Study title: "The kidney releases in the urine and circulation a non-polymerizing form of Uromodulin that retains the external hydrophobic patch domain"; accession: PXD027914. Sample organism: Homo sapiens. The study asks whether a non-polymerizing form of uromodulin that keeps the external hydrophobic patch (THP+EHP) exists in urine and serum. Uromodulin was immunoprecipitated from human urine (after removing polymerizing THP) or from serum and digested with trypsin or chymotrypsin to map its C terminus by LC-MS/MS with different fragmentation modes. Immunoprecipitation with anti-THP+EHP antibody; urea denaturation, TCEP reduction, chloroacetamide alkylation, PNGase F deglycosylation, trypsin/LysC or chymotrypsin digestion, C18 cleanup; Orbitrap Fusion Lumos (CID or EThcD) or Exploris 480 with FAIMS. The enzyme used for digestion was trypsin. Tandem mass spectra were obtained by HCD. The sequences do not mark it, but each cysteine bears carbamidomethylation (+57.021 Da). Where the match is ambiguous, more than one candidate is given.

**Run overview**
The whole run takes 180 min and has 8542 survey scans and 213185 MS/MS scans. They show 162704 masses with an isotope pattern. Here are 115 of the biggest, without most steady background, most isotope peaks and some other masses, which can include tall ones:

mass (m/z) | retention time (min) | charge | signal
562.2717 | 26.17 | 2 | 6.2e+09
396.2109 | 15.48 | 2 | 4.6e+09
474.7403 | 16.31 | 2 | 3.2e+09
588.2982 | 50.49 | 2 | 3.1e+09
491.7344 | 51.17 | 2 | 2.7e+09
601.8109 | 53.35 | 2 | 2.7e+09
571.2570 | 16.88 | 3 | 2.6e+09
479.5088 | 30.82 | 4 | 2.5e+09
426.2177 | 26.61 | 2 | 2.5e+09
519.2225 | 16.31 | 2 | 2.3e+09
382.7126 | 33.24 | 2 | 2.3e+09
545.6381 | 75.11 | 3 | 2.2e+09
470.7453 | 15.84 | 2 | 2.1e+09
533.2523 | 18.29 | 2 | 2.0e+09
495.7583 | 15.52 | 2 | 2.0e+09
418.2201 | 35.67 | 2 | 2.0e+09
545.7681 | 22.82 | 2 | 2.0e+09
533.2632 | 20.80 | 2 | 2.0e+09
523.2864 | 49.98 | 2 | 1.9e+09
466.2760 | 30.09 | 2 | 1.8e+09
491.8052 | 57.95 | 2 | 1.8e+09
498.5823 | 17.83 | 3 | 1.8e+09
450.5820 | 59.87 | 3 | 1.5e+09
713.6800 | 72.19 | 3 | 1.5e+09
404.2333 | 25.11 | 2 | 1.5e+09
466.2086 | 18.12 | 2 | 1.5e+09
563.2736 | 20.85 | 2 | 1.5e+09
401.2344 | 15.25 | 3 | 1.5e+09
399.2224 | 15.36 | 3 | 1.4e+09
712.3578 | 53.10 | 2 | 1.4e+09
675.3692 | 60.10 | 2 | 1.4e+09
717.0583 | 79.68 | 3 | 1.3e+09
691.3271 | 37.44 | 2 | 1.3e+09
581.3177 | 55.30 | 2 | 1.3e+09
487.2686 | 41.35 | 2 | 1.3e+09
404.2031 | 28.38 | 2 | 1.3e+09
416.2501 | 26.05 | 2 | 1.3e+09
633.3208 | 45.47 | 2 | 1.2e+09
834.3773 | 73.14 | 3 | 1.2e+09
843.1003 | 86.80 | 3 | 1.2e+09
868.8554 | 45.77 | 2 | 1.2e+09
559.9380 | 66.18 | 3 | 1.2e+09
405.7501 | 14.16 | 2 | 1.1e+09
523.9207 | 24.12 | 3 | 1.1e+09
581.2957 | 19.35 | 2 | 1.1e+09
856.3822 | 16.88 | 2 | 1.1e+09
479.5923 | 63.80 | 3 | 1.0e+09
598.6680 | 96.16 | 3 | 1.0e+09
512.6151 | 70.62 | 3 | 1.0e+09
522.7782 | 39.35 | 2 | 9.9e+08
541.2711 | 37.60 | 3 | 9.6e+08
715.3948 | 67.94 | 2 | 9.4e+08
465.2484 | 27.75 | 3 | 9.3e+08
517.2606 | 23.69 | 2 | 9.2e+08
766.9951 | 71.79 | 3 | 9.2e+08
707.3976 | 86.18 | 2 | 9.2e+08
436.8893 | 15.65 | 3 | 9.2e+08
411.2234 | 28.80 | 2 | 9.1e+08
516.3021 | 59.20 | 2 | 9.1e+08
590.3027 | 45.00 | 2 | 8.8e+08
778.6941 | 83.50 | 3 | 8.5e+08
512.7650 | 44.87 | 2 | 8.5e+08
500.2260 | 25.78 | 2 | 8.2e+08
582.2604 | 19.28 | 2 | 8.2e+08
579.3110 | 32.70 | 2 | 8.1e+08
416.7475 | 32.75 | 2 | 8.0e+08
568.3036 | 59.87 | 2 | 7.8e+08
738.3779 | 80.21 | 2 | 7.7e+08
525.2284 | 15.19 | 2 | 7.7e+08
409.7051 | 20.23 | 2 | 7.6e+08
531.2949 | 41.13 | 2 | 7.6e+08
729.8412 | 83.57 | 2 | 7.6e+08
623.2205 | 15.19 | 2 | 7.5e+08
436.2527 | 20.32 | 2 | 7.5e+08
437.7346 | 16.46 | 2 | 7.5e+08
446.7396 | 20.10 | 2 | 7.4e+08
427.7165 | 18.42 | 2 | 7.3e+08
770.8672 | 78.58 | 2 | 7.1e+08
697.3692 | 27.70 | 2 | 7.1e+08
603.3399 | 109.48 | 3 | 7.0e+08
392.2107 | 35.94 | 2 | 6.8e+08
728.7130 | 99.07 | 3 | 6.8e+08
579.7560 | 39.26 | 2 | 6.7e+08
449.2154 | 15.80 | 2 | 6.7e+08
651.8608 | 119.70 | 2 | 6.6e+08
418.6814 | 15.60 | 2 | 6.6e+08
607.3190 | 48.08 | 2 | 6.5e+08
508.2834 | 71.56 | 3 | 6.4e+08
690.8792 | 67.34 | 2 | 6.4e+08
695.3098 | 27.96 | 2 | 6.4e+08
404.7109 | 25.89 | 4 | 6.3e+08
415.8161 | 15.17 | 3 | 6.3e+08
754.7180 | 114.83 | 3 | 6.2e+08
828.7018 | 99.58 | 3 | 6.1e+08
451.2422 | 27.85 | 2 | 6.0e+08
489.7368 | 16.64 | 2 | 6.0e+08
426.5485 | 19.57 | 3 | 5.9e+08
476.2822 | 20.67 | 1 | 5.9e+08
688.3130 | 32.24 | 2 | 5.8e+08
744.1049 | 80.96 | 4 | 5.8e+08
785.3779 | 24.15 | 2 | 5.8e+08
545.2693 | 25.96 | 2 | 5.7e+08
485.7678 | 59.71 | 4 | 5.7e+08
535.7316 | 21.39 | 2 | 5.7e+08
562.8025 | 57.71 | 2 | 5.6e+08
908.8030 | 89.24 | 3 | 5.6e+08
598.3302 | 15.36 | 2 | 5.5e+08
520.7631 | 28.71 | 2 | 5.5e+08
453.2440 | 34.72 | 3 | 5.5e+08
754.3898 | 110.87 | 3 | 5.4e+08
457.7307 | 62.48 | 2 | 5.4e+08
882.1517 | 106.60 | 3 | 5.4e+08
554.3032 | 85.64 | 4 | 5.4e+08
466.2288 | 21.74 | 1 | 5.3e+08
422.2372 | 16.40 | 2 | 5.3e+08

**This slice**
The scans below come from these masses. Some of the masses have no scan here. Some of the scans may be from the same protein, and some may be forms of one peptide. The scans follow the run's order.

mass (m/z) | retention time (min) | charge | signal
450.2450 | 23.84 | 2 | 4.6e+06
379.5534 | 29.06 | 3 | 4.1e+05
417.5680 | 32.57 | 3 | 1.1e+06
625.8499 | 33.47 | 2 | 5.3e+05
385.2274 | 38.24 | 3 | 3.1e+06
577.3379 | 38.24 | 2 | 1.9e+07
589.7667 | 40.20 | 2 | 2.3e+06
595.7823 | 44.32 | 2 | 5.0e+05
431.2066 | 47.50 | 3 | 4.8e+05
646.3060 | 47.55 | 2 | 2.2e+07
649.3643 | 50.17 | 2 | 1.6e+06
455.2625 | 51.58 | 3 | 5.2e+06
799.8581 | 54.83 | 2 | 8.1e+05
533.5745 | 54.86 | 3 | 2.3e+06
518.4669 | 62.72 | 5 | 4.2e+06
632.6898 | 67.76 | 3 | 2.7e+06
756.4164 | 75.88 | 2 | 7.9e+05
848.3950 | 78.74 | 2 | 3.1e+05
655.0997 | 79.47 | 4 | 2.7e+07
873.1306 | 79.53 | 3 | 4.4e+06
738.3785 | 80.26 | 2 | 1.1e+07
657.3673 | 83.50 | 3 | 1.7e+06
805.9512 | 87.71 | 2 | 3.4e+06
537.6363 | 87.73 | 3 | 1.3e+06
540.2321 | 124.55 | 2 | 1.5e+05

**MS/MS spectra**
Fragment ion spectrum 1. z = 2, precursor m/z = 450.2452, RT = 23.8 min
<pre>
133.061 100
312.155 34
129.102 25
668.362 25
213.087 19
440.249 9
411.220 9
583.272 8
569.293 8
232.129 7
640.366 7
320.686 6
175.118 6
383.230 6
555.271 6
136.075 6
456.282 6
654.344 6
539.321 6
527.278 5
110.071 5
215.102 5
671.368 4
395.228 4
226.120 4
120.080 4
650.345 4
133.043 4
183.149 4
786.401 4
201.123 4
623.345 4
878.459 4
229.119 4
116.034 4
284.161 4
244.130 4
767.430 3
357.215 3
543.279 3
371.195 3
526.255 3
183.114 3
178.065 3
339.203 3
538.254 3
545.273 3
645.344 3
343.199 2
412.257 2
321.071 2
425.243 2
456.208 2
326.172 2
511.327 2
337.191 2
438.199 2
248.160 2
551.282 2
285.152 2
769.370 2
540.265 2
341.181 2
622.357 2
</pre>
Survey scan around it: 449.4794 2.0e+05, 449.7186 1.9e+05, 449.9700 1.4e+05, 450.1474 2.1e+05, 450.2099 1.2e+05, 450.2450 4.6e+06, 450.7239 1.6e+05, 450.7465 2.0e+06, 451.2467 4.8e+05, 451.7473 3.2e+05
Peptide call: LDKPDVVN
Est. probability: 0.99
Runners-up: none found
Protein: Phosphatidylcholine-sterol acyltransferase (LCAT, P04180)
Assignments:
116.034: y1-NH3
133.061: y1
201.123: a2
213.087: int PD
215.102: y2-NH3
229.119: b2
232.129: y2
244.130: int DK
285.152: b5^2
312.155: int PDV
326.172: b6-NH3^2
339.203: b3-H2O
341.181: int DKP
357.215: b3
440.249: int KPDV
456.208: int DKPD
526.255: y5-NH3
543.279: y5
551.282: b5-H2O
569.293: b5
640.366: a6
650.345: b6-H2O
654.344: y6-NH3
668.362: b6
671.368: y6
767.430: b7
769.370: y7-NH3
786.401: y7

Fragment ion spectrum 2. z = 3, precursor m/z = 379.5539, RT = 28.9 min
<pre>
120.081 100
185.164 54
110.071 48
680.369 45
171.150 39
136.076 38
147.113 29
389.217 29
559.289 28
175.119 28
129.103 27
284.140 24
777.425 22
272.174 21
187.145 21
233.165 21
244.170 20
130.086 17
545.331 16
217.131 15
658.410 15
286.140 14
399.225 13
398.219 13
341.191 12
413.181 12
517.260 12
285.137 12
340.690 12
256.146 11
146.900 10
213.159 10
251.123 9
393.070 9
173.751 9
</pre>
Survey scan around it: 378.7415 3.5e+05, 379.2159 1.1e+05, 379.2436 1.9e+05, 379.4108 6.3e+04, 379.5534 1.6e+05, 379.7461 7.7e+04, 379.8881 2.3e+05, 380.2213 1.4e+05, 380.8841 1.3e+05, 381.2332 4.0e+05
Peptide call: VLFPPHTTPK
Est. probability: 0.99
Runners-up: none found
Protein: Phosphatidylcholine-sterol acyltransferase (LCAT, P04180)
Assignments:
110.071: Imm-H
120.081: Imm-F
129.103: y1-H2O
130.086: y1-NH3
147.113: y1
185.164: a2
213.159: b2
244.170: y2
340.690: y6^2
389.217: y7^2
680.369: y6
777.425: y7

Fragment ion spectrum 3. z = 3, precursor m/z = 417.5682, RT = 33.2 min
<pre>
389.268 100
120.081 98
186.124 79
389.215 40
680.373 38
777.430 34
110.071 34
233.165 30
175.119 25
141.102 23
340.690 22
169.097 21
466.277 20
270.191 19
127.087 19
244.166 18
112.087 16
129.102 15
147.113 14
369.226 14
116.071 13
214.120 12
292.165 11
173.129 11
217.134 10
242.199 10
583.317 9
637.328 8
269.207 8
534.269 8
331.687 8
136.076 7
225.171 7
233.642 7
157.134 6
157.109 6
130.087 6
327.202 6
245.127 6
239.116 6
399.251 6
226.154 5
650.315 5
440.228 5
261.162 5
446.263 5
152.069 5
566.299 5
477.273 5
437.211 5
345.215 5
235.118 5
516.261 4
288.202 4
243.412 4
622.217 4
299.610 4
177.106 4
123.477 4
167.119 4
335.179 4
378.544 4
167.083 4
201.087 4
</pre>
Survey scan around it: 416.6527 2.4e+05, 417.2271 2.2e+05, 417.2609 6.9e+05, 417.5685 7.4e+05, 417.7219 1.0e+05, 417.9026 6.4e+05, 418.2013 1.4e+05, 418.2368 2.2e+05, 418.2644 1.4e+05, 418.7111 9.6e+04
Compared with scan 2, the neutral mass is about 114.04 Da heavier. Recurring here: that scan's y1, y2, y6, y6^2, y7 and y7^2. Moved by the same mass: that scan's b2 to 327.202 (b3 here).
Peptide call: NVLFPPHTTPK
Est. probability: 0.99
Runners-up: none found
Protein: Phosphatidylcholine-sterol acyltransferase (LCAT, P04180)
Assignments:
110.071: Imm-H
120.081: Imm-F
129.102: y1-H2O
130.087: y1-NH3
147.113: y1
186.124: a2
214.120: b2
217.134: int FP-CO
226.154: y2-H2O
233.165: int LF-CO
235.118: int PH
239.116: int HT
244.166: y2
245.127: int FP
261.162: int LF
292.165: y5^2
327.202: b3
331.687: y6-H2O^2
340.690: y6^2
345.215: y3
389.215: y7^2
446.263: y4
534.269: int PPHTT
566.299: y5-NH3
583.317: y5
680.373: y6
777.430: y7

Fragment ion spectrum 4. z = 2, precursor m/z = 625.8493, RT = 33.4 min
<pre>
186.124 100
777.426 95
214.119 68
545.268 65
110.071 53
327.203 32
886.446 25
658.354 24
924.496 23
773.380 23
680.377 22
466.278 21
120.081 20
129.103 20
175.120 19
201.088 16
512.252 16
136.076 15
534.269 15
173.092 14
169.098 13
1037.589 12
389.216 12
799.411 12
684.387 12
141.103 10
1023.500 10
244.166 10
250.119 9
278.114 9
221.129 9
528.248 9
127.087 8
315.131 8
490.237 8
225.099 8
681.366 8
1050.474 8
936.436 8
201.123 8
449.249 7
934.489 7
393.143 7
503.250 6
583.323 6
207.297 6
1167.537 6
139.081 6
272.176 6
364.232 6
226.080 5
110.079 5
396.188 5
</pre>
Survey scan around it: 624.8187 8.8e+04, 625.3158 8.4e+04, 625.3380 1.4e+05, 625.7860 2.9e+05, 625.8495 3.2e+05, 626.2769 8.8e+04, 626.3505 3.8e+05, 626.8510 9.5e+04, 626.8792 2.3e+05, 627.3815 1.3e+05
The same neutral mass as scan 3, in a different charge state and at about the same time. The peaks in common include that scan's b2, b3, y2, y5, y6, y7 and y7^2.
Peptide call: NVLFPPHTTPK
Est. probability: 0.99
Runners-up: none found
Protein: Phosphatidylcholine-sterol acyltransferase (LCAT, P04180)
Assignments:
110.071: Imm-H
120.081: Imm-F
129.103: y1-H2O
186.124: a2
214.119: b2
244.166: y2
327.203: b3
389.216: y7^2
534.269: int PPHTT
583.323: y5
680.377: y6
777.426: y7
924.496: y8
1037.589: y9

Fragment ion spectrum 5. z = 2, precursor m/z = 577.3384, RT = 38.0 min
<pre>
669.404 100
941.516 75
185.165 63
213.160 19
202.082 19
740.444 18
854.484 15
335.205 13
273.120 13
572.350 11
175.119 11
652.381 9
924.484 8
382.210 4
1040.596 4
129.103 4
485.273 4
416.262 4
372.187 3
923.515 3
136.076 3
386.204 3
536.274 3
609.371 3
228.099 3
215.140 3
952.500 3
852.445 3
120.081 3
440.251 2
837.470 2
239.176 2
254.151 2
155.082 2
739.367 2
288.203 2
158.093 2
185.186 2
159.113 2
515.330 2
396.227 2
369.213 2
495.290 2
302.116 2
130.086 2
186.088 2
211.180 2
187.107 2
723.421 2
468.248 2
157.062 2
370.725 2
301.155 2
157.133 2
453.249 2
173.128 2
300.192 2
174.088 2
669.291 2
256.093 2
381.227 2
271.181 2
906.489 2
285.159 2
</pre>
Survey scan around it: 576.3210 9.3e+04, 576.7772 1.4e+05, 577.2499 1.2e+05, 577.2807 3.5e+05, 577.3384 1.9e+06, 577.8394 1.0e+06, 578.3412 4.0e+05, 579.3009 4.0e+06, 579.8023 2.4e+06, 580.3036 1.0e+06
Peptide call: LVSNAPGVQIR
Est. probability: 0.99
Runners-up: none found
Protein: Phosphatidylcholine-sterol acyltransferase (LCAT, P04180)
Assignments:
155.082: int PG
158.093: y1-NH3
159.113: int VS-CO
174.088: int SN-CO
175.119: y1
185.165: a2
186.088: int NA
187.107: int VS
202.082: int SN
213.160: b2
254.151: int PGV
273.120: int SNA
288.203: y2
300.192: b3
335.205: y6^2
370.725: y7^2
372.187: int VSNA
382.210: int PGVQ
396.227: b4-H2O
416.262: y3
468.248: b5-NH3
485.273: b5
495.290: int PGVQI
515.330: y4
572.350: y5
652.381: y6-NH3
669.404: y6
723.421: y7-NH3
740.444: y7
854.484: y8
923.515: y9-H2O
924.484: y9-NH3
941.516: y9

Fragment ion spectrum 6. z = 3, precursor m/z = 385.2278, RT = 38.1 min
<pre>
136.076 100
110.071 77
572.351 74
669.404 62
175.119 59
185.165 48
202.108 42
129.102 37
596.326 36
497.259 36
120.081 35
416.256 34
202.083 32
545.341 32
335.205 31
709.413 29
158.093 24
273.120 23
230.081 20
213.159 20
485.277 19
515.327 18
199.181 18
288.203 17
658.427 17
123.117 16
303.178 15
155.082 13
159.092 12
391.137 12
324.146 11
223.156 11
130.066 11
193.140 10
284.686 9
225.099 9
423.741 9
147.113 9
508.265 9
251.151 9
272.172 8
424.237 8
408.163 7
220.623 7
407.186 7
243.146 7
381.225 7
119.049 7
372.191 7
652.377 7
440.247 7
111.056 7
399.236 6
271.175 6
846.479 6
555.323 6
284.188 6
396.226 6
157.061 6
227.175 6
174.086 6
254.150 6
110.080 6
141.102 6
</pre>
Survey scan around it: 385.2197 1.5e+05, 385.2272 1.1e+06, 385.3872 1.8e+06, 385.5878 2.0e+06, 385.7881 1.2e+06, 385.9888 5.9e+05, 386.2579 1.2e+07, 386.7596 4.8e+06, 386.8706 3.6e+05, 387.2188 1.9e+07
The same neutral mass as scan 5, in a different charge state and at about the same time. The peaks in common include that scan's b2, y1, y2, y4, y5, y6 and y6^2.
Peptide call: LVSNAPGVQIR
Est. probability: 0.99
Runners-up: none found
Protein: Phosphatidylcholine-sterol acyltransferase (LCAT, P04180)
Assignments:
158.093: y1-NH3
175.119: y1
185.165: a2
213.159: b2
254.150: int PGV
271.175: y2-NH3
273.120: int SNA
288.203: y2
335.205: y6^2
396.226: b4-H2O
399.236: y3-NH3
515.327: y4
555.323: y5-NH3
572.351: y5
652.377: y6-NH3
669.404: y6

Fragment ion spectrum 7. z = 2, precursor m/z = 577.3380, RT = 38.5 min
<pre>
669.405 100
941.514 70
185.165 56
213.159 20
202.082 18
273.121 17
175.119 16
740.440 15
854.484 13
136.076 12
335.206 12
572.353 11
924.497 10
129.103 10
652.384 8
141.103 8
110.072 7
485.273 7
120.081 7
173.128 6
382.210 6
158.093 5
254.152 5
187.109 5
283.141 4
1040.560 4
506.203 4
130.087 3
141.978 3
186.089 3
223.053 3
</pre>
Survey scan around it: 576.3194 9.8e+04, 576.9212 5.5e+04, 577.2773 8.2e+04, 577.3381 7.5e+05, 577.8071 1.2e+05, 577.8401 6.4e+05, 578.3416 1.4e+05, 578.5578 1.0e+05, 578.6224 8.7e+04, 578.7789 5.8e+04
Same neutral mass as scan 6, at another charge and at about the same time. Recurring here: scan 6's b2, y1, y5, y6 and y6^2.
Peptide call: LVSNAPGVQIR
Est. probability: 0.99
Runners-up: none found
Protein: Phosphatidylcholine-sterol acyltransferase (LCAT, P04180)
Assignments:
158.093: y1-NH3
175.119: y1
185.165: a2
186.089: int NA
187.109: int VS
202.082: int SN
213.159: b2
254.152: int PGV
273.121: int SNA
283.141: int NAP
335.206: y6^2
382.210: int PGVQ
485.273: b5
572.353: y5
652.384: y6-NH3
669.405: y6
740.440: y7
854.484: y8
924.497: y9-NH3
941.514: y9

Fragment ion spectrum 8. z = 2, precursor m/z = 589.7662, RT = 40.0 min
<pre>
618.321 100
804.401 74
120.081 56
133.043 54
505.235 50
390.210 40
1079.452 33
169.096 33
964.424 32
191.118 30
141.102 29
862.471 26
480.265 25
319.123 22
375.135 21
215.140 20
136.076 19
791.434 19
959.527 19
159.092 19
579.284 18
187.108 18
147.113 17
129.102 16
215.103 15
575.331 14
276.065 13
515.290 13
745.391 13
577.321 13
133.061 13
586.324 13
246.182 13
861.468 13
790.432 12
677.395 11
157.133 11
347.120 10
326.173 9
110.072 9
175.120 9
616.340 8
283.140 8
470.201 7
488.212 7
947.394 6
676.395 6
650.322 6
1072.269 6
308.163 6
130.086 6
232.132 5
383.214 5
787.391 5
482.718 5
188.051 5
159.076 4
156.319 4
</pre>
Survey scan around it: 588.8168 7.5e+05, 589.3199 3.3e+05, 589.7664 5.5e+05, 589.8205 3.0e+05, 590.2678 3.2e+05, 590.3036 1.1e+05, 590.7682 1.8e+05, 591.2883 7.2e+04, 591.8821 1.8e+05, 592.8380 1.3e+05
Peptide call: VDCWIDNTR
Est. probability: 0.99
Runners-up: none found
Protein: Phosphatidylcholine-sterol acyltransferase (LCAT, P04180)
Assignments:
133.043: Imm-C(cam)
159.092: Imm-W
175.120: y1
187.108: a2
215.103: b2
375.135: b3
390.210: y3
482.718: y7^2
488.212: y4-NH3
505.235: y4
618.321: y5
804.401: y6
947.394: y7-NH3
964.424: y7
1079.452: y8

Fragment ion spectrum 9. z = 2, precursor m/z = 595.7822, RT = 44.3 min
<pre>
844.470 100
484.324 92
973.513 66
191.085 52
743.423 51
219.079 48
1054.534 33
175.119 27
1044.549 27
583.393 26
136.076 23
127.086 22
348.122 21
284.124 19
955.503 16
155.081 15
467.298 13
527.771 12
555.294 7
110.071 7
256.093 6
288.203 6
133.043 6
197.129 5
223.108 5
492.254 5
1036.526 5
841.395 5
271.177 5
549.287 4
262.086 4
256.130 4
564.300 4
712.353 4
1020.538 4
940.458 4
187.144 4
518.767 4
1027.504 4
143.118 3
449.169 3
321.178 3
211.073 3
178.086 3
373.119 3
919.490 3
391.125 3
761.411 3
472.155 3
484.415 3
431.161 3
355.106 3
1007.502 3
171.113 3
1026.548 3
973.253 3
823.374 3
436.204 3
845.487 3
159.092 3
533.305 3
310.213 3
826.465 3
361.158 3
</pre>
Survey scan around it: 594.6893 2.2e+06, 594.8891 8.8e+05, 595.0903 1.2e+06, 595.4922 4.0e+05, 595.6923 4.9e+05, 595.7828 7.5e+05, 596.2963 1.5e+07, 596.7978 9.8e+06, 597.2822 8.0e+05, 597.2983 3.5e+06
Peptide call: YSVEYLDSSK
Est. probability: 0.90
Runners-up: none found
Protein: Phosphatidylcholine-sterol acyltransferase (LCAT, P04180)
Assignments:
136.076: Imm-Y
223.108: a2
321.178: y3
436.204: y4
549.287: y5
712.353: y6
841.395: y7
940.458: y8
1027.504: y9

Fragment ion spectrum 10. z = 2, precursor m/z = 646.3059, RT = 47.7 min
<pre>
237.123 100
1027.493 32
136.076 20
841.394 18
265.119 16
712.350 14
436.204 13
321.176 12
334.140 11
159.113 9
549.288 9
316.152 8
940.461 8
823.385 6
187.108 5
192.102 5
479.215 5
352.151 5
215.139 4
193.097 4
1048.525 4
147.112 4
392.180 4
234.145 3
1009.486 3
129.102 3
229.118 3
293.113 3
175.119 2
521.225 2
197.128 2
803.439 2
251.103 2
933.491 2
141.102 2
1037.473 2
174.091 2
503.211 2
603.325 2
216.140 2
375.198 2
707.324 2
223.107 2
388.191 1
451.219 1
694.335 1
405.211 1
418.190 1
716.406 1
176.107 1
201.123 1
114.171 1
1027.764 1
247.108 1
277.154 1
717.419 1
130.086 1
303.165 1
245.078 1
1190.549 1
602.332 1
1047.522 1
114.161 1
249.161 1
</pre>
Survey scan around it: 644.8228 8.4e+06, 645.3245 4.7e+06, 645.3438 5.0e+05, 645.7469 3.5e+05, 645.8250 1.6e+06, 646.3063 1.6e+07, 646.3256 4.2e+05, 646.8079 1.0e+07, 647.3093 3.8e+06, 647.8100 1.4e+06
Compared with scan 9, the neutral mass is about 101.05 Da heavier. Shared peaks include that scan's y3, y4, y5, y6, y7, y8 and y9.
Peptide call: TYSVEYLDSSK
Est. probability: 0.99
Runners-up: none found
Protein: Phosphatidylcholine-sterol acyltransferase (LCAT, P04180)
Assignments:
129.102: y1-H2O
130.086: y1-NH3
136.076: Imm-Y
147.112: y1
159.113: int SV-CO
187.108: int SV
201.123: int VE-CO
223.107: int YS-CO
229.118: int VE
234.145: y2
237.123: a2
247.108: b2-H2O
249.161: int YL-CO
251.103: int YS
265.119: b2
277.154: int YL
293.113: int EY
303.165: y3-H2O
316.152: int SVE
321.176: y3
334.140: b3-H2O
352.151: b3
392.180: int VEY
418.190: y4-H2O
436.204: y4
451.219: b4
479.215: int YSVE
521.225: int EYLD
549.288: y5
694.335: y6-H2O
712.350: y6
823.385: y7-H2O
841.394: y7
940.461: y8
1009.486: y9-H2O
1027.493: y9
1190.549: y10

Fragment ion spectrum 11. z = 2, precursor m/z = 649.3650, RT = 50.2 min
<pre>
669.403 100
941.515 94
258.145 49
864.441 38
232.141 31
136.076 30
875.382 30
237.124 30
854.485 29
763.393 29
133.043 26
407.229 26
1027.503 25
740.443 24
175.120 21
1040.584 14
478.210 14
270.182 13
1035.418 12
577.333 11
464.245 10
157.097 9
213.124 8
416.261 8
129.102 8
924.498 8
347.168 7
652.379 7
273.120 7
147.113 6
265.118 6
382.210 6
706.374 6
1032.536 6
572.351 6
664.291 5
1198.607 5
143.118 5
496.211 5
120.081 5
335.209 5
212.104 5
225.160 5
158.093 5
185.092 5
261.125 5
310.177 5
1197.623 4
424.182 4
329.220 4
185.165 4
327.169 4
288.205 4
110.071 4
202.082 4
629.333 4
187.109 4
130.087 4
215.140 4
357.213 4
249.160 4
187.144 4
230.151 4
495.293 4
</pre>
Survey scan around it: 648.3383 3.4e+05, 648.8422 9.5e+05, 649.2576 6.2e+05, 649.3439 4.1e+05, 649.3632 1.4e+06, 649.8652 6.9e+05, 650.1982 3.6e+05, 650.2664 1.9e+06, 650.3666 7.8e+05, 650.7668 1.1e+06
Compared with scan 5, the neutral mass is about 144.05 Da heavier. The peaks in common include that scan's y2, y3, y5, y6, y6^2, y7, y8 and y9. Moved by the same mass: that scan's b2 to 357.213 (b4 here).
Peptide call: SGLVSNAPGVQIR
Est. probability: 0.99
Runners-up: none found
Protein: Phosphatidylcholine-sterol acyltransferase (LCAT, P04180)
Assignments:
129.102: int GV-CO
157.097: int GV
158.093: y1-NH3
175.120: y1
187.109: int VS
202.082: int SN
230.151: a3
258.145: b3
270.182: int GLV
273.120: int SNA
288.205: y2
329.220: a4
335.209: y6^2
357.213: b4
382.210: int PGVQ
416.261: y3
495.293: int PGVQI
572.351: y5
577.333: y11^2
652.379: y6-NH3
669.403: y6
740.443: y7
854.485: y8
924.498: y9-NH3
941.515: y9
1040.584: y10

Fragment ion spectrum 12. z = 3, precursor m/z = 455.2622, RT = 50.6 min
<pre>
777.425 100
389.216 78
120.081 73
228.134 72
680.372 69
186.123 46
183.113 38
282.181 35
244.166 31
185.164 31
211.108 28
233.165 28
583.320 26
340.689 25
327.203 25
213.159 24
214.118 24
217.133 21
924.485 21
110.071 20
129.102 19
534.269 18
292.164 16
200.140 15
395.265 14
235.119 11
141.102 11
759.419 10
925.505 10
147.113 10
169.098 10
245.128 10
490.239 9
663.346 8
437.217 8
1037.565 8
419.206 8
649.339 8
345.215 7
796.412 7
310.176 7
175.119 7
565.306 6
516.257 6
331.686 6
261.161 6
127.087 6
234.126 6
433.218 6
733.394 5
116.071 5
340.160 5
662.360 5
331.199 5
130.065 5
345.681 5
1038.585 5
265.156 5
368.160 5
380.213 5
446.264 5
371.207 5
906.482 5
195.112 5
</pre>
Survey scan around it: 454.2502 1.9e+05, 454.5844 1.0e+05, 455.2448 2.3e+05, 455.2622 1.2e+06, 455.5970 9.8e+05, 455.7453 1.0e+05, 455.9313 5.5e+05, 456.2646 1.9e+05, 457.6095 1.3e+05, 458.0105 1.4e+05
Against scan 4, this peptide measures about 113.08 Da heavier. Shared peaks include that scan's y2, y5, y6, y7, y7^2 and y8. Moved by the same mass: scan 4's b2 to 327.203 (b3 here).
Peptide call: LNVLFPPHTTPK
Est. probability: 0.99
Runners-up: none found
Protein: Phosphatidylcholine-sterol acyltransferase (LCAT, P04180)
Assignments:
110.071: Imm-H
120.081: Imm-F
129.102: y1-H2O
147.113: y1
185.164: int VL-CO
186.123: int NV-CO
195.112: int PP
200.140: a2
211.108: b2-NH3
213.159: int VL
214.118: int NV
217.133: int FP-CO
228.134: b2
233.165: int LF-CO
235.119: int PH
244.166: y2
245.128: int FP
261.161: int LF
292.164: y5^2
310.176: b3-NH3
327.203: b3
331.686: y6-H2O^2
340.160: int HTT
340.689: y6^2
345.215: y3
380.213: y7-H2O^2
389.216: y7^2
433.218: int PPHT
437.217: int PHTT
446.264: y4
534.269: int PPHTT
565.306: y5-H2O
583.320: y5
662.360: y6-H2O
663.346: y6-NH3
680.372: y6
759.419: y7-H2O
777.425: y7
906.482: y8-H2O
924.485: y8

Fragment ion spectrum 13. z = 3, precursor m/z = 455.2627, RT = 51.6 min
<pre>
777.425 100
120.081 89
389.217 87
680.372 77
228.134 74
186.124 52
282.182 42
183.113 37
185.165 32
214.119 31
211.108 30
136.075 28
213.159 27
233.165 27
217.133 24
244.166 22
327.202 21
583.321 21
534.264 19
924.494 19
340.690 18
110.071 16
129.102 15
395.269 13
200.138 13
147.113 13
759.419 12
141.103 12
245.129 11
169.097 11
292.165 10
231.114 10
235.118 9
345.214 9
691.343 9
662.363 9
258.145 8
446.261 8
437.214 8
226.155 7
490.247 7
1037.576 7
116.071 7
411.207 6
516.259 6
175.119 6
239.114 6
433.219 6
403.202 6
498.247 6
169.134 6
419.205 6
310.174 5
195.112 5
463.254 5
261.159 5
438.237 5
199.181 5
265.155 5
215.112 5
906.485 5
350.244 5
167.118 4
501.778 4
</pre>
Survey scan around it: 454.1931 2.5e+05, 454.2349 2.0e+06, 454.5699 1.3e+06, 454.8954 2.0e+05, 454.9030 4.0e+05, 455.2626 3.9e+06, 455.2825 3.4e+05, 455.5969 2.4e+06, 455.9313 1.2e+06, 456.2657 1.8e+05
Same precursor as scan 12. Recurring here: scan 12's y4, y5, y5^2, y6, y6^2, y7, y7^2 and y8.
Peptide call: LNVLFPPHTTPK
Est. probability: 0.99
Runners-up: none found
Protein: Phosphatidylcholine-sterol acyltransferase (LCAT, P04180)
Assignments:
110.071: Imm-H
120.081: Imm-F
129.102: y1-H2O
147.113: y1
167.118: int PP-CO
185.165: int VL-CO
186.124: int NV-CO
195.112: int PP
200.138: a2
211.108: b2-NH3
213.159: int VL
214.119: int NV
217.133: int FP-CO
226.155: y2-H2O
228.134: b2
233.165: int LF-CO
235.118: int PH
239.114: int HT
244.166: y2
245.129: int FP
261.159: int LF
292.165: y5^2
310.174: b3-NH3
327.202: b3
340.690: y6^2
345.214: y3
389.217: y7^2
433.219: int PPHT
437.214: int PHTT
446.261: y4
501.778: b9-NH3^2
534.264: int PPHTT
583.321: y5
662.363: y6-H2O
680.372: y6
759.419: y7-H2O
777.425: y7
906.485: y8-H2O
924.494: y8
1037.576: y9

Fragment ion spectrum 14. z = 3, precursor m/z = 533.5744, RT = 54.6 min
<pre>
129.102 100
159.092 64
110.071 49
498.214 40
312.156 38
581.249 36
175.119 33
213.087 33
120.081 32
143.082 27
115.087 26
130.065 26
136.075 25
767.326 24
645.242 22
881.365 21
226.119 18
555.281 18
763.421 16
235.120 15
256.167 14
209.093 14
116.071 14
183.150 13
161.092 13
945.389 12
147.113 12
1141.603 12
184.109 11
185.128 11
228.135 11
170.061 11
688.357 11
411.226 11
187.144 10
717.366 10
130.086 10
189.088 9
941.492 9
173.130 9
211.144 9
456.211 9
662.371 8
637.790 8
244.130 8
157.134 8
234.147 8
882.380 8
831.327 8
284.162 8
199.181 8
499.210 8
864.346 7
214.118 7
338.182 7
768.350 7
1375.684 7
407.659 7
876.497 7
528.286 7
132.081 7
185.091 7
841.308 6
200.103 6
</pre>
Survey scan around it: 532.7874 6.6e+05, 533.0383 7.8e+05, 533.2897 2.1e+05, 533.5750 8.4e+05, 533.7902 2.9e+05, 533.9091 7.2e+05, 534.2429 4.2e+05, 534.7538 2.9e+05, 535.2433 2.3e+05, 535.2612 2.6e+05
Peptide call: DKPDVVNWM[Oxidation]CYR
Est. probability: 0.98
Runners-up: none found
Protein: Phosphatidylcholine-sterol acyltransferase (LCAT, P04180)
Assignments:
136.075: Imm-Y
159.092: Imm-W
175.119: y1
226.119: b2-H2O
244.130: b2
312.156: int PDV
338.182: y2
407.659: y5-NH3^2
411.226: int PDVV
456.211: b4
498.214: y3
555.281: b5
581.249: y4-CH4SO
645.242: y4
767.326: y5-CH4SO
831.327: y5
945.389: y6

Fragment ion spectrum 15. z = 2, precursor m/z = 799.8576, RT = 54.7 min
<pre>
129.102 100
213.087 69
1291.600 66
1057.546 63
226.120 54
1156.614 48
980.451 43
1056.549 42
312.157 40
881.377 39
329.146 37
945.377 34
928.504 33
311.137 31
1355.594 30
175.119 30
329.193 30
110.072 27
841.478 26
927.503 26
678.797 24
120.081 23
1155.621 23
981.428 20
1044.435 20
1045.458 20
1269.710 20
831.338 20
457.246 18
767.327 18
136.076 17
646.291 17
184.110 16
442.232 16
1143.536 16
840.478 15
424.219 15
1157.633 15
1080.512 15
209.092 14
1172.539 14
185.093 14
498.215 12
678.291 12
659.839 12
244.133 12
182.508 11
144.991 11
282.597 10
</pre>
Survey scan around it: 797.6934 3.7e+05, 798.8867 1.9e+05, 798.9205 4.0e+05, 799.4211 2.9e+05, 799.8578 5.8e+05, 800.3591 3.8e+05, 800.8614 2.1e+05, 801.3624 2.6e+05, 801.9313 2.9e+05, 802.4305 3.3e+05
The same neutral mass as scan 14, in a different charge state and at about the same time. Shared peaks include scan 14's b2, y1, y3, y5 and y6.
Peptide call: DKPDVVNWM[Oxidation]CYR
Est. probability: 0.90
Runners-up: DKPDVVNW[Oxidation]MCYR 0.10
Positional isomers that this scan does not fully resolve.
Protein: Phosphatidylcholine-sterol acyltransferase (LCAT, P04180)
Assignments (first sequence):
136.076: Imm-Y
175.119: y1
226.120: b2-H2O
244.133: b2
498.215: y3
678.291: y10^2
767.327: y5-CH4SO
831.338: y5
881.377: y6-CH4SO
945.377: y6
980.451: y7-CH4SO
1044.435: y7
1291.600: y10-CH4SO
1355.594: y10

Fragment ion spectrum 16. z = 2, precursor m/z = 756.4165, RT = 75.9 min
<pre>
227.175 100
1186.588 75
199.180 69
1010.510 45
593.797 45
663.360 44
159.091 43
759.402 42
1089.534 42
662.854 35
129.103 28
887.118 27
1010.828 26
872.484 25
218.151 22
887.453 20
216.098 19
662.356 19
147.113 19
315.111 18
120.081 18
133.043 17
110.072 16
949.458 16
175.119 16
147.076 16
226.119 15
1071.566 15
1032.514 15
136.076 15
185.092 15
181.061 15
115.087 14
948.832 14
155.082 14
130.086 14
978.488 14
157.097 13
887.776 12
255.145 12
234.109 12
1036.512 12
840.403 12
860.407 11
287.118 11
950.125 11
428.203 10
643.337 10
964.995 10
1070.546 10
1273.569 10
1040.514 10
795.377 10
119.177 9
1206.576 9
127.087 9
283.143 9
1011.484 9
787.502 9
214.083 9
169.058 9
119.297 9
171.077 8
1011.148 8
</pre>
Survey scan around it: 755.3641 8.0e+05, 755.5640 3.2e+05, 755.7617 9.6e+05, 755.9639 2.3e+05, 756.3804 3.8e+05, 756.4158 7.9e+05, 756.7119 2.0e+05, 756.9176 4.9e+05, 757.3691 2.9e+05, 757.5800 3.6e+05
Peptide call: ILVPGCLGNQLEAK
Est. probability: 0.99
Runners-up: none found
Protein: Phosphatidylcholine-sterol acyltransferase (LCAT, P04180)
Assignments:
129.103: y1-H2O
130.086: y1-NH3
133.043: Imm-C(cam)
147.113: y1
199.180: a2
218.151: y2
227.175: b2
315.111: int PGC
593.797: y11^2
643.337: y12^2
759.402: y7
872.484: y8
1032.514: y9
1089.534: y10
1186.588: y11

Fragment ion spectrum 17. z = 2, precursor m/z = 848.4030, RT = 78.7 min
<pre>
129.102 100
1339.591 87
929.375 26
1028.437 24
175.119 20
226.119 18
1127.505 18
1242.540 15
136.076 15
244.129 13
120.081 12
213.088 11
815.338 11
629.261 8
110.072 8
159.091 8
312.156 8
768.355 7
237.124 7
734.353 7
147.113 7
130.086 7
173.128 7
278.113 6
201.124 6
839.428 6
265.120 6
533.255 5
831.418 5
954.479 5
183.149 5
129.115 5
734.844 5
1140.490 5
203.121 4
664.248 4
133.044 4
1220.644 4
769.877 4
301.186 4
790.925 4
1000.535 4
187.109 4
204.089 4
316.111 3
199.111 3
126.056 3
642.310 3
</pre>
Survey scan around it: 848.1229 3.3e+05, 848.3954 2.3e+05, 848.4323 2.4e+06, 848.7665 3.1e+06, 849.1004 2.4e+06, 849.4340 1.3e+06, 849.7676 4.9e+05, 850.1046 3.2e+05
Compared with scan 1, the neutral mass is about 796.32 Da heavier. Shifted by that mass: scan 1's y1 to 929.375 (y6 here), y2 to 1028.437 (y7 here), y5 to 1339.591 (y10 here).
Peptide call: LDKPDVVNWMCYR
Est. probability: 0.99
Runners-up: none found
Protein: Phosphatidylcholine-sterol acyltransferase (LCAT, P04180)
Assignments:
129.115: Imm-R
133.044: Imm-C(cam)
136.076: Imm-Y
159.091: Imm-W
175.119: y1
201.124: a2
213.088: int PD
244.129: int DK
312.156: int PDV
629.261: y4
734.353: y11^2
815.338: y5
929.375: y6
1028.437: y7
1127.505: y8
1242.540: y9
1339.591: y10

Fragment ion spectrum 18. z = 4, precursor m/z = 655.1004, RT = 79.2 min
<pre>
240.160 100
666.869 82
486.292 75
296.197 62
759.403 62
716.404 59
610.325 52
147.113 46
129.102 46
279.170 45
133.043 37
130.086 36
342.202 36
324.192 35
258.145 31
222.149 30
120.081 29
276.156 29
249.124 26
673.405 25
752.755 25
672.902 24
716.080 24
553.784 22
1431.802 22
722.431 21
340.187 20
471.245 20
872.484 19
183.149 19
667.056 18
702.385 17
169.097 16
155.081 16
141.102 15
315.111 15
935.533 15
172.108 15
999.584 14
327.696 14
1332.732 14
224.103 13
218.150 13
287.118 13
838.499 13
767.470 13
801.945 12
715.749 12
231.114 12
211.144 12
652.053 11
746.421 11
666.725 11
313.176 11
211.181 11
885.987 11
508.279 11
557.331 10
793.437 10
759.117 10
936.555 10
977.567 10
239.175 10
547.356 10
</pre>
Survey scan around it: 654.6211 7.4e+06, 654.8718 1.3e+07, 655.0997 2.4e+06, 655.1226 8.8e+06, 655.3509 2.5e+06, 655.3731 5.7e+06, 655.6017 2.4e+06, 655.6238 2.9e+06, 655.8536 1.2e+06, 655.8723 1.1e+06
Relative to scan 16, the neutral mass is about 1105.55 Da heavier. The peaks in common include scan 16's y1, y2, y7 and y8. Shifted by that mass: that scan's b2 to 1332.732 (b12 here).
Peptide call: AELSN[Deamidated]HTRPVILVPGCLGNQLEAK
Est. probability: 0.80
Runners-up: other 0.20
Protein: Phosphatidylcholine-sterol acyltransferase (LCAT, P04180), if the peptide is right
Assignments:
129.102: y1-H2O
130.086: y1-NH3
133.043: Imm-C(cam)
147.113: y1
218.150: y2
315.111: int PGC
553.784: b10^2
610.325: b11^2
666.869: b12^2
702.385: y6
716.404: b13^2
759.403: y7
793.437: b15^2
872.484: y8
1332.732: b12
1431.802: b13

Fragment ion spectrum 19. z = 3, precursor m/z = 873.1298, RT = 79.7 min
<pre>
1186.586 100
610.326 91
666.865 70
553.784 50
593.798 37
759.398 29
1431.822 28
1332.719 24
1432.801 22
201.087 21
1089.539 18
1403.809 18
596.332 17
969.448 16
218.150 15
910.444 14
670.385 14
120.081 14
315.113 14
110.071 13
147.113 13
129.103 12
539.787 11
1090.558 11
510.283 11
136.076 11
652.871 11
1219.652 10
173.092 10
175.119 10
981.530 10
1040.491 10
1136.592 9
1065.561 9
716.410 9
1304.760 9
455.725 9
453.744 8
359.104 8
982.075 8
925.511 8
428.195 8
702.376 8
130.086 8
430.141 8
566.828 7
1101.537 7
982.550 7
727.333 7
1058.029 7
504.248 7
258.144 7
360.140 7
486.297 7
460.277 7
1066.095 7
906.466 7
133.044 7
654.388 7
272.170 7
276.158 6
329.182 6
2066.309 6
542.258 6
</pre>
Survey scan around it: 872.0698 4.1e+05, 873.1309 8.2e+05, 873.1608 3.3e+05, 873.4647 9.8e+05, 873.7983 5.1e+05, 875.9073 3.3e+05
Compared with scan 16, the neutral mass is about 1105.55 Da heavier. Recurring here: that scan's y1, y2, y7, y10, y11 and y11^2. Moved by the same mass: scan 16's b2 to 1332.719 (b12 here).
Peptide call: AELSN[Deamidated]HTRPVILVPGCLGNQLEAK
Est. probability: 0.90
Runners-up: none found
Protein: Phosphatidylcholine-sterol acyltransferase (LCAT, P04180)
Assignments:
110.071: Imm-H
129.103: y1-H2O
130.086: y1-NH3
133.044: Imm-C(cam)
147.113: y1
173.092: a2
201.087: b2
218.150: y2
315.113: int PGC
329.182: y3-H2O
428.195: int PGCL
455.725: b8^2
460.277: y4
504.248: b9^2
553.784: b10^2
593.798: y11^2
610.326: b11^2
666.865: b12^2
702.376: y6
716.410: b13^2
759.398: y7
910.444: b8
1089.539: y10
1186.586: y11
1219.652: b11
1332.719: b12

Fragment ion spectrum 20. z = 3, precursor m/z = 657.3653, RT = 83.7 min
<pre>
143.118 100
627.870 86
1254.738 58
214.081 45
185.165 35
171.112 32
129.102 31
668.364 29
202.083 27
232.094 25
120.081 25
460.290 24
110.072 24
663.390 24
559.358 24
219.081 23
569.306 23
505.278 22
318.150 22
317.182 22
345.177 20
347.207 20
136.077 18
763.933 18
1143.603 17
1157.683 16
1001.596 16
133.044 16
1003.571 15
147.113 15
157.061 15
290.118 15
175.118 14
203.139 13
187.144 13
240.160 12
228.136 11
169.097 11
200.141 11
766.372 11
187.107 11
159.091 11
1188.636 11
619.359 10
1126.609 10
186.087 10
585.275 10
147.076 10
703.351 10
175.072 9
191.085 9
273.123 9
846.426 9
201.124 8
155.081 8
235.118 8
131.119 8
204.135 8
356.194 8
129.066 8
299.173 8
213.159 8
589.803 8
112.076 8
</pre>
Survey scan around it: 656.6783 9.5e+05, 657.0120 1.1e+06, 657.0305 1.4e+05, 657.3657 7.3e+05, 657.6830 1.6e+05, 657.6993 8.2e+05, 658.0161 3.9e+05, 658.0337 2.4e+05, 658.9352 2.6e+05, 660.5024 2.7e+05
Peptide call: SSGLVSNAPGVQIRVPGFGK
Est. probability: 0.99
Runners-up: none found
Protein: Phosphatidylcholine-sterol acyltransferase (LCAT, P04180)
Assignments:
120.081: Imm-F
129.102: y1-H2O
147.076: a2
147.113: y1
157.061: b2-H2O
175.072: b2
187.107: y2-NH3
204.135: y2
214.081: b3-H2O
232.094: b3
273.123: int SNA
317.182: a4
345.177: b4
505.278: y5
619.359: y12-NH3^2
627.870: y12^2
663.390: y13^2
763.933: y15^2
1001.596: y9
1157.683: y11
1254.738: y12

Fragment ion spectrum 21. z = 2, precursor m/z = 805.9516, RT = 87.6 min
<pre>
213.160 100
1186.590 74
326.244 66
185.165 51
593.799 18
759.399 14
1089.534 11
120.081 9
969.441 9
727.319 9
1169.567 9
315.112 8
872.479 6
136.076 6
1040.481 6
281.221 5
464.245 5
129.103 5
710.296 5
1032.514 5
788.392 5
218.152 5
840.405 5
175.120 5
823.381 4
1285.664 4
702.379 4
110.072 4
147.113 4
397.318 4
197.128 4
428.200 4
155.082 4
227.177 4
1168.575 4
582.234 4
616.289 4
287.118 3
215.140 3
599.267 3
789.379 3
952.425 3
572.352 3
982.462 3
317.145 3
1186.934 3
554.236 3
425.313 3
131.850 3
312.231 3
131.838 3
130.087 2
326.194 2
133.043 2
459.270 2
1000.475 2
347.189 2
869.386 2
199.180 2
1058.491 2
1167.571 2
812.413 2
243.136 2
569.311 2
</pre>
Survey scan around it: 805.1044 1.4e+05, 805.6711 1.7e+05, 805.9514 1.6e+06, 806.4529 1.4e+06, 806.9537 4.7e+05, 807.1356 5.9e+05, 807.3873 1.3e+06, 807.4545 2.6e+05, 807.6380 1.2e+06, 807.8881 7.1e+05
Compared with scan 16, the neutral mass is about 99.07 Da heavier. Shared peaks include scan 16's y1, y2, y7, y8, y9, y10, y11 and y11^2. Shifted by that mass: that scan's b2 to 326.244 (b3 here).
Peptide call: VILVPGCLGNQLEAK
Est. probability: 0.99
Runners-up: none found
Protein: Phosphatidylcholine-sterol acyltransferase (LCAT, P04180)
Assignments:
129.103: y1-H2O
130.087: y1-NH3
133.043: Imm-C(cam)
147.113: y1
155.082: int PG
185.165: a2
197.128: int VP
199.180: int IL-CO
213.160: b2
215.140: int LE-CO
218.152: y2
227.177: int IL
243.136: int LE
315.112: int PGC
326.244: b3
347.189: y3
397.318: a4
425.313: b4
428.200: int PGCL
593.799: y11^2
702.379: y6
759.399: y7
872.479: y8
1032.514: y9
1089.534: y10
1168.575: y11-H2O
1169.567: y11-NH3
1186.590: y11
1285.664: y12

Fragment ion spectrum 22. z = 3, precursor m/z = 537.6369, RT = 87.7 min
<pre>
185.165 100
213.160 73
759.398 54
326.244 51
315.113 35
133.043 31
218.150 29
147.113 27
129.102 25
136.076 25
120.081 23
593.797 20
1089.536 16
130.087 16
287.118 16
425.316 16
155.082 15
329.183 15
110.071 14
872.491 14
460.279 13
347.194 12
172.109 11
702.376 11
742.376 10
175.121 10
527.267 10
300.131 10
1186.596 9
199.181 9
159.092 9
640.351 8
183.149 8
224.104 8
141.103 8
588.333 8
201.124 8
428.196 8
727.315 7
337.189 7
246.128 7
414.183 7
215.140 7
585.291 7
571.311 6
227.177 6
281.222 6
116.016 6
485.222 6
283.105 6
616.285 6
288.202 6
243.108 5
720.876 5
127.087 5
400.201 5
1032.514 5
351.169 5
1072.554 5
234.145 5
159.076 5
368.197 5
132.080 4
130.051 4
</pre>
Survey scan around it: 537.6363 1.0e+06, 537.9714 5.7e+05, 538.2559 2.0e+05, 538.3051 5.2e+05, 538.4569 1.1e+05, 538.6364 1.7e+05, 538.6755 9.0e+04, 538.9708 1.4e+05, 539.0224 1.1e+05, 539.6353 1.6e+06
Same neutral mass as scan 21, in a different charge state and at about the same time. Recurring here: that scan's y3, y6, y7, y8, y9, y10, y11 and y11^2.
Peptide call: VILVPGCLGNQLEAK
Est. probability: 0.99
Runners-up: none found
Protein: Phosphatidylcholine-sterol acyltransferase (LCAT, P04180)
Assignments:
127.087: int PG-CO
129.102: y1-H2O
130.087: y1-NH3
133.043: Imm-C(cam)
147.113: y1
155.082: int PG
185.165: a2
199.181: int IL-CO
201.124: y2-NH3
213.160: b2
218.150: y2
227.177: int IL
243.108: int NQ
300.131: int GNQ
315.113: int PGC
326.244: b3
329.183: y3-H2O
347.194: y3
414.183: int VPGC
425.316: b4
428.196: int PGCL
460.279: y4
571.311: y5-NH3
585.291: y11-NH3^2
588.333: y5
593.797: y11^2
702.376: y6
742.376: y7-NH3
759.398: y7
872.491: y8
1032.514: y9
1089.536: y10
1186.596: y11

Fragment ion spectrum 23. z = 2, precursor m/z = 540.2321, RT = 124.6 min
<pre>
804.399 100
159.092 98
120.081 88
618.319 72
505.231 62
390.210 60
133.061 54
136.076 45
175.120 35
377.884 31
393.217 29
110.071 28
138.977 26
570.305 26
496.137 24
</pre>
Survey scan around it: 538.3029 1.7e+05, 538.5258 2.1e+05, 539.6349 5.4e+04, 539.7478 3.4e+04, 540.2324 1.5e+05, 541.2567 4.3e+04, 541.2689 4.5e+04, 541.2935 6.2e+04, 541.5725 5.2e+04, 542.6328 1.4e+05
Compared with scan 8, this peptide measures about 99.07 Da lighter. The peaks in common include that scan's y1, y3, y4, y5 and y6.
Peptide call: DCWIDNTR
Est. probability: 0.99
Runners-up: none found
Protein: Phosphatidylcholine-sterol acyltransferase (LCAT, P04180)
Assignments:
159.092: Imm-W
175.120: y1
390.210: y3
505.231: y4
618.319: y5
804.399: y6

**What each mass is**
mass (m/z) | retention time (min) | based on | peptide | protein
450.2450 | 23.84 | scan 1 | LDKPDVVN | LCAT
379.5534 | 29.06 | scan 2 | VLFPPHTTPK | LCAT
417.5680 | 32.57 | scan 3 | NVLFPPHTTPK | LCAT
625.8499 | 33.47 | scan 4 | NVLFPPHTTPK | LCAT
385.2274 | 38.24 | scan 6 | LVSNAPGVQIR | LCAT
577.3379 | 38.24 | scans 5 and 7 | LVSNAPGVQIR | LCAT
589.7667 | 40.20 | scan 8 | VDCWIDNTR | LCAT
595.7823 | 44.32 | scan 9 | YSVEYLDSSK | LCAT
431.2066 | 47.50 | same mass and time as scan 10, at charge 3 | TYSVEYLDSSK | LCAT
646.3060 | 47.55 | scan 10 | TYSVEYLDSSK | LCAT
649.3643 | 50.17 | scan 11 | SGLVSNAPGVQIR | LCAT
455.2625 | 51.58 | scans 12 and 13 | LNVLFPPHTTPK | LCAT
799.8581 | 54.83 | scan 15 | DKPDVVNWM[Oxidation]CYR (site uncertain) | LCAT
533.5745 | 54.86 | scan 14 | DKPDVVNWM[Oxidation]CYR | LCAT
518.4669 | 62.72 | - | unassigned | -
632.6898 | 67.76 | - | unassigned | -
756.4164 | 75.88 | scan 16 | ILVPGCLGNQLEAK | LCAT
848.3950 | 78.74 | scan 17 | LDKPDVVNWMCYR | LCAT
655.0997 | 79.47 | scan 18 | AELSN[Deamidated]HTRPVILVPGCLGNQLEAK (uncertain) | LCAT, if the peptide is right
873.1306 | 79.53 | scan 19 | AELSN[Deamidated]HTRPVILVPGCLGNQLEAK | LCAT
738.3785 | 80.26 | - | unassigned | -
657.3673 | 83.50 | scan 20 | SSGLVSNAPGVQIRVPGFGK | LCAT
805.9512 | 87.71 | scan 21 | VILVPGCLGNQLEAK | LCAT
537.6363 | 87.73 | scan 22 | VILVPGCLGNQLEAK | LCAT
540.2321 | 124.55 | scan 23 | DCWIDNTR | LCAT

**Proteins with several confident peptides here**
- Scans 1, 2, 3, 4, 5, 6, 7, 8, 9, 10, 11, 12, 13, 14, 15, 16, 17, 19, 20, 21, 22 and 23: 16 peptides of Phosphatidylcholine-sterol acyltransferase (LCAT, P04180). These scans cover residues 28-76, 96-104 and 110-140 of its 440 residues. Scan 18 may belong here too.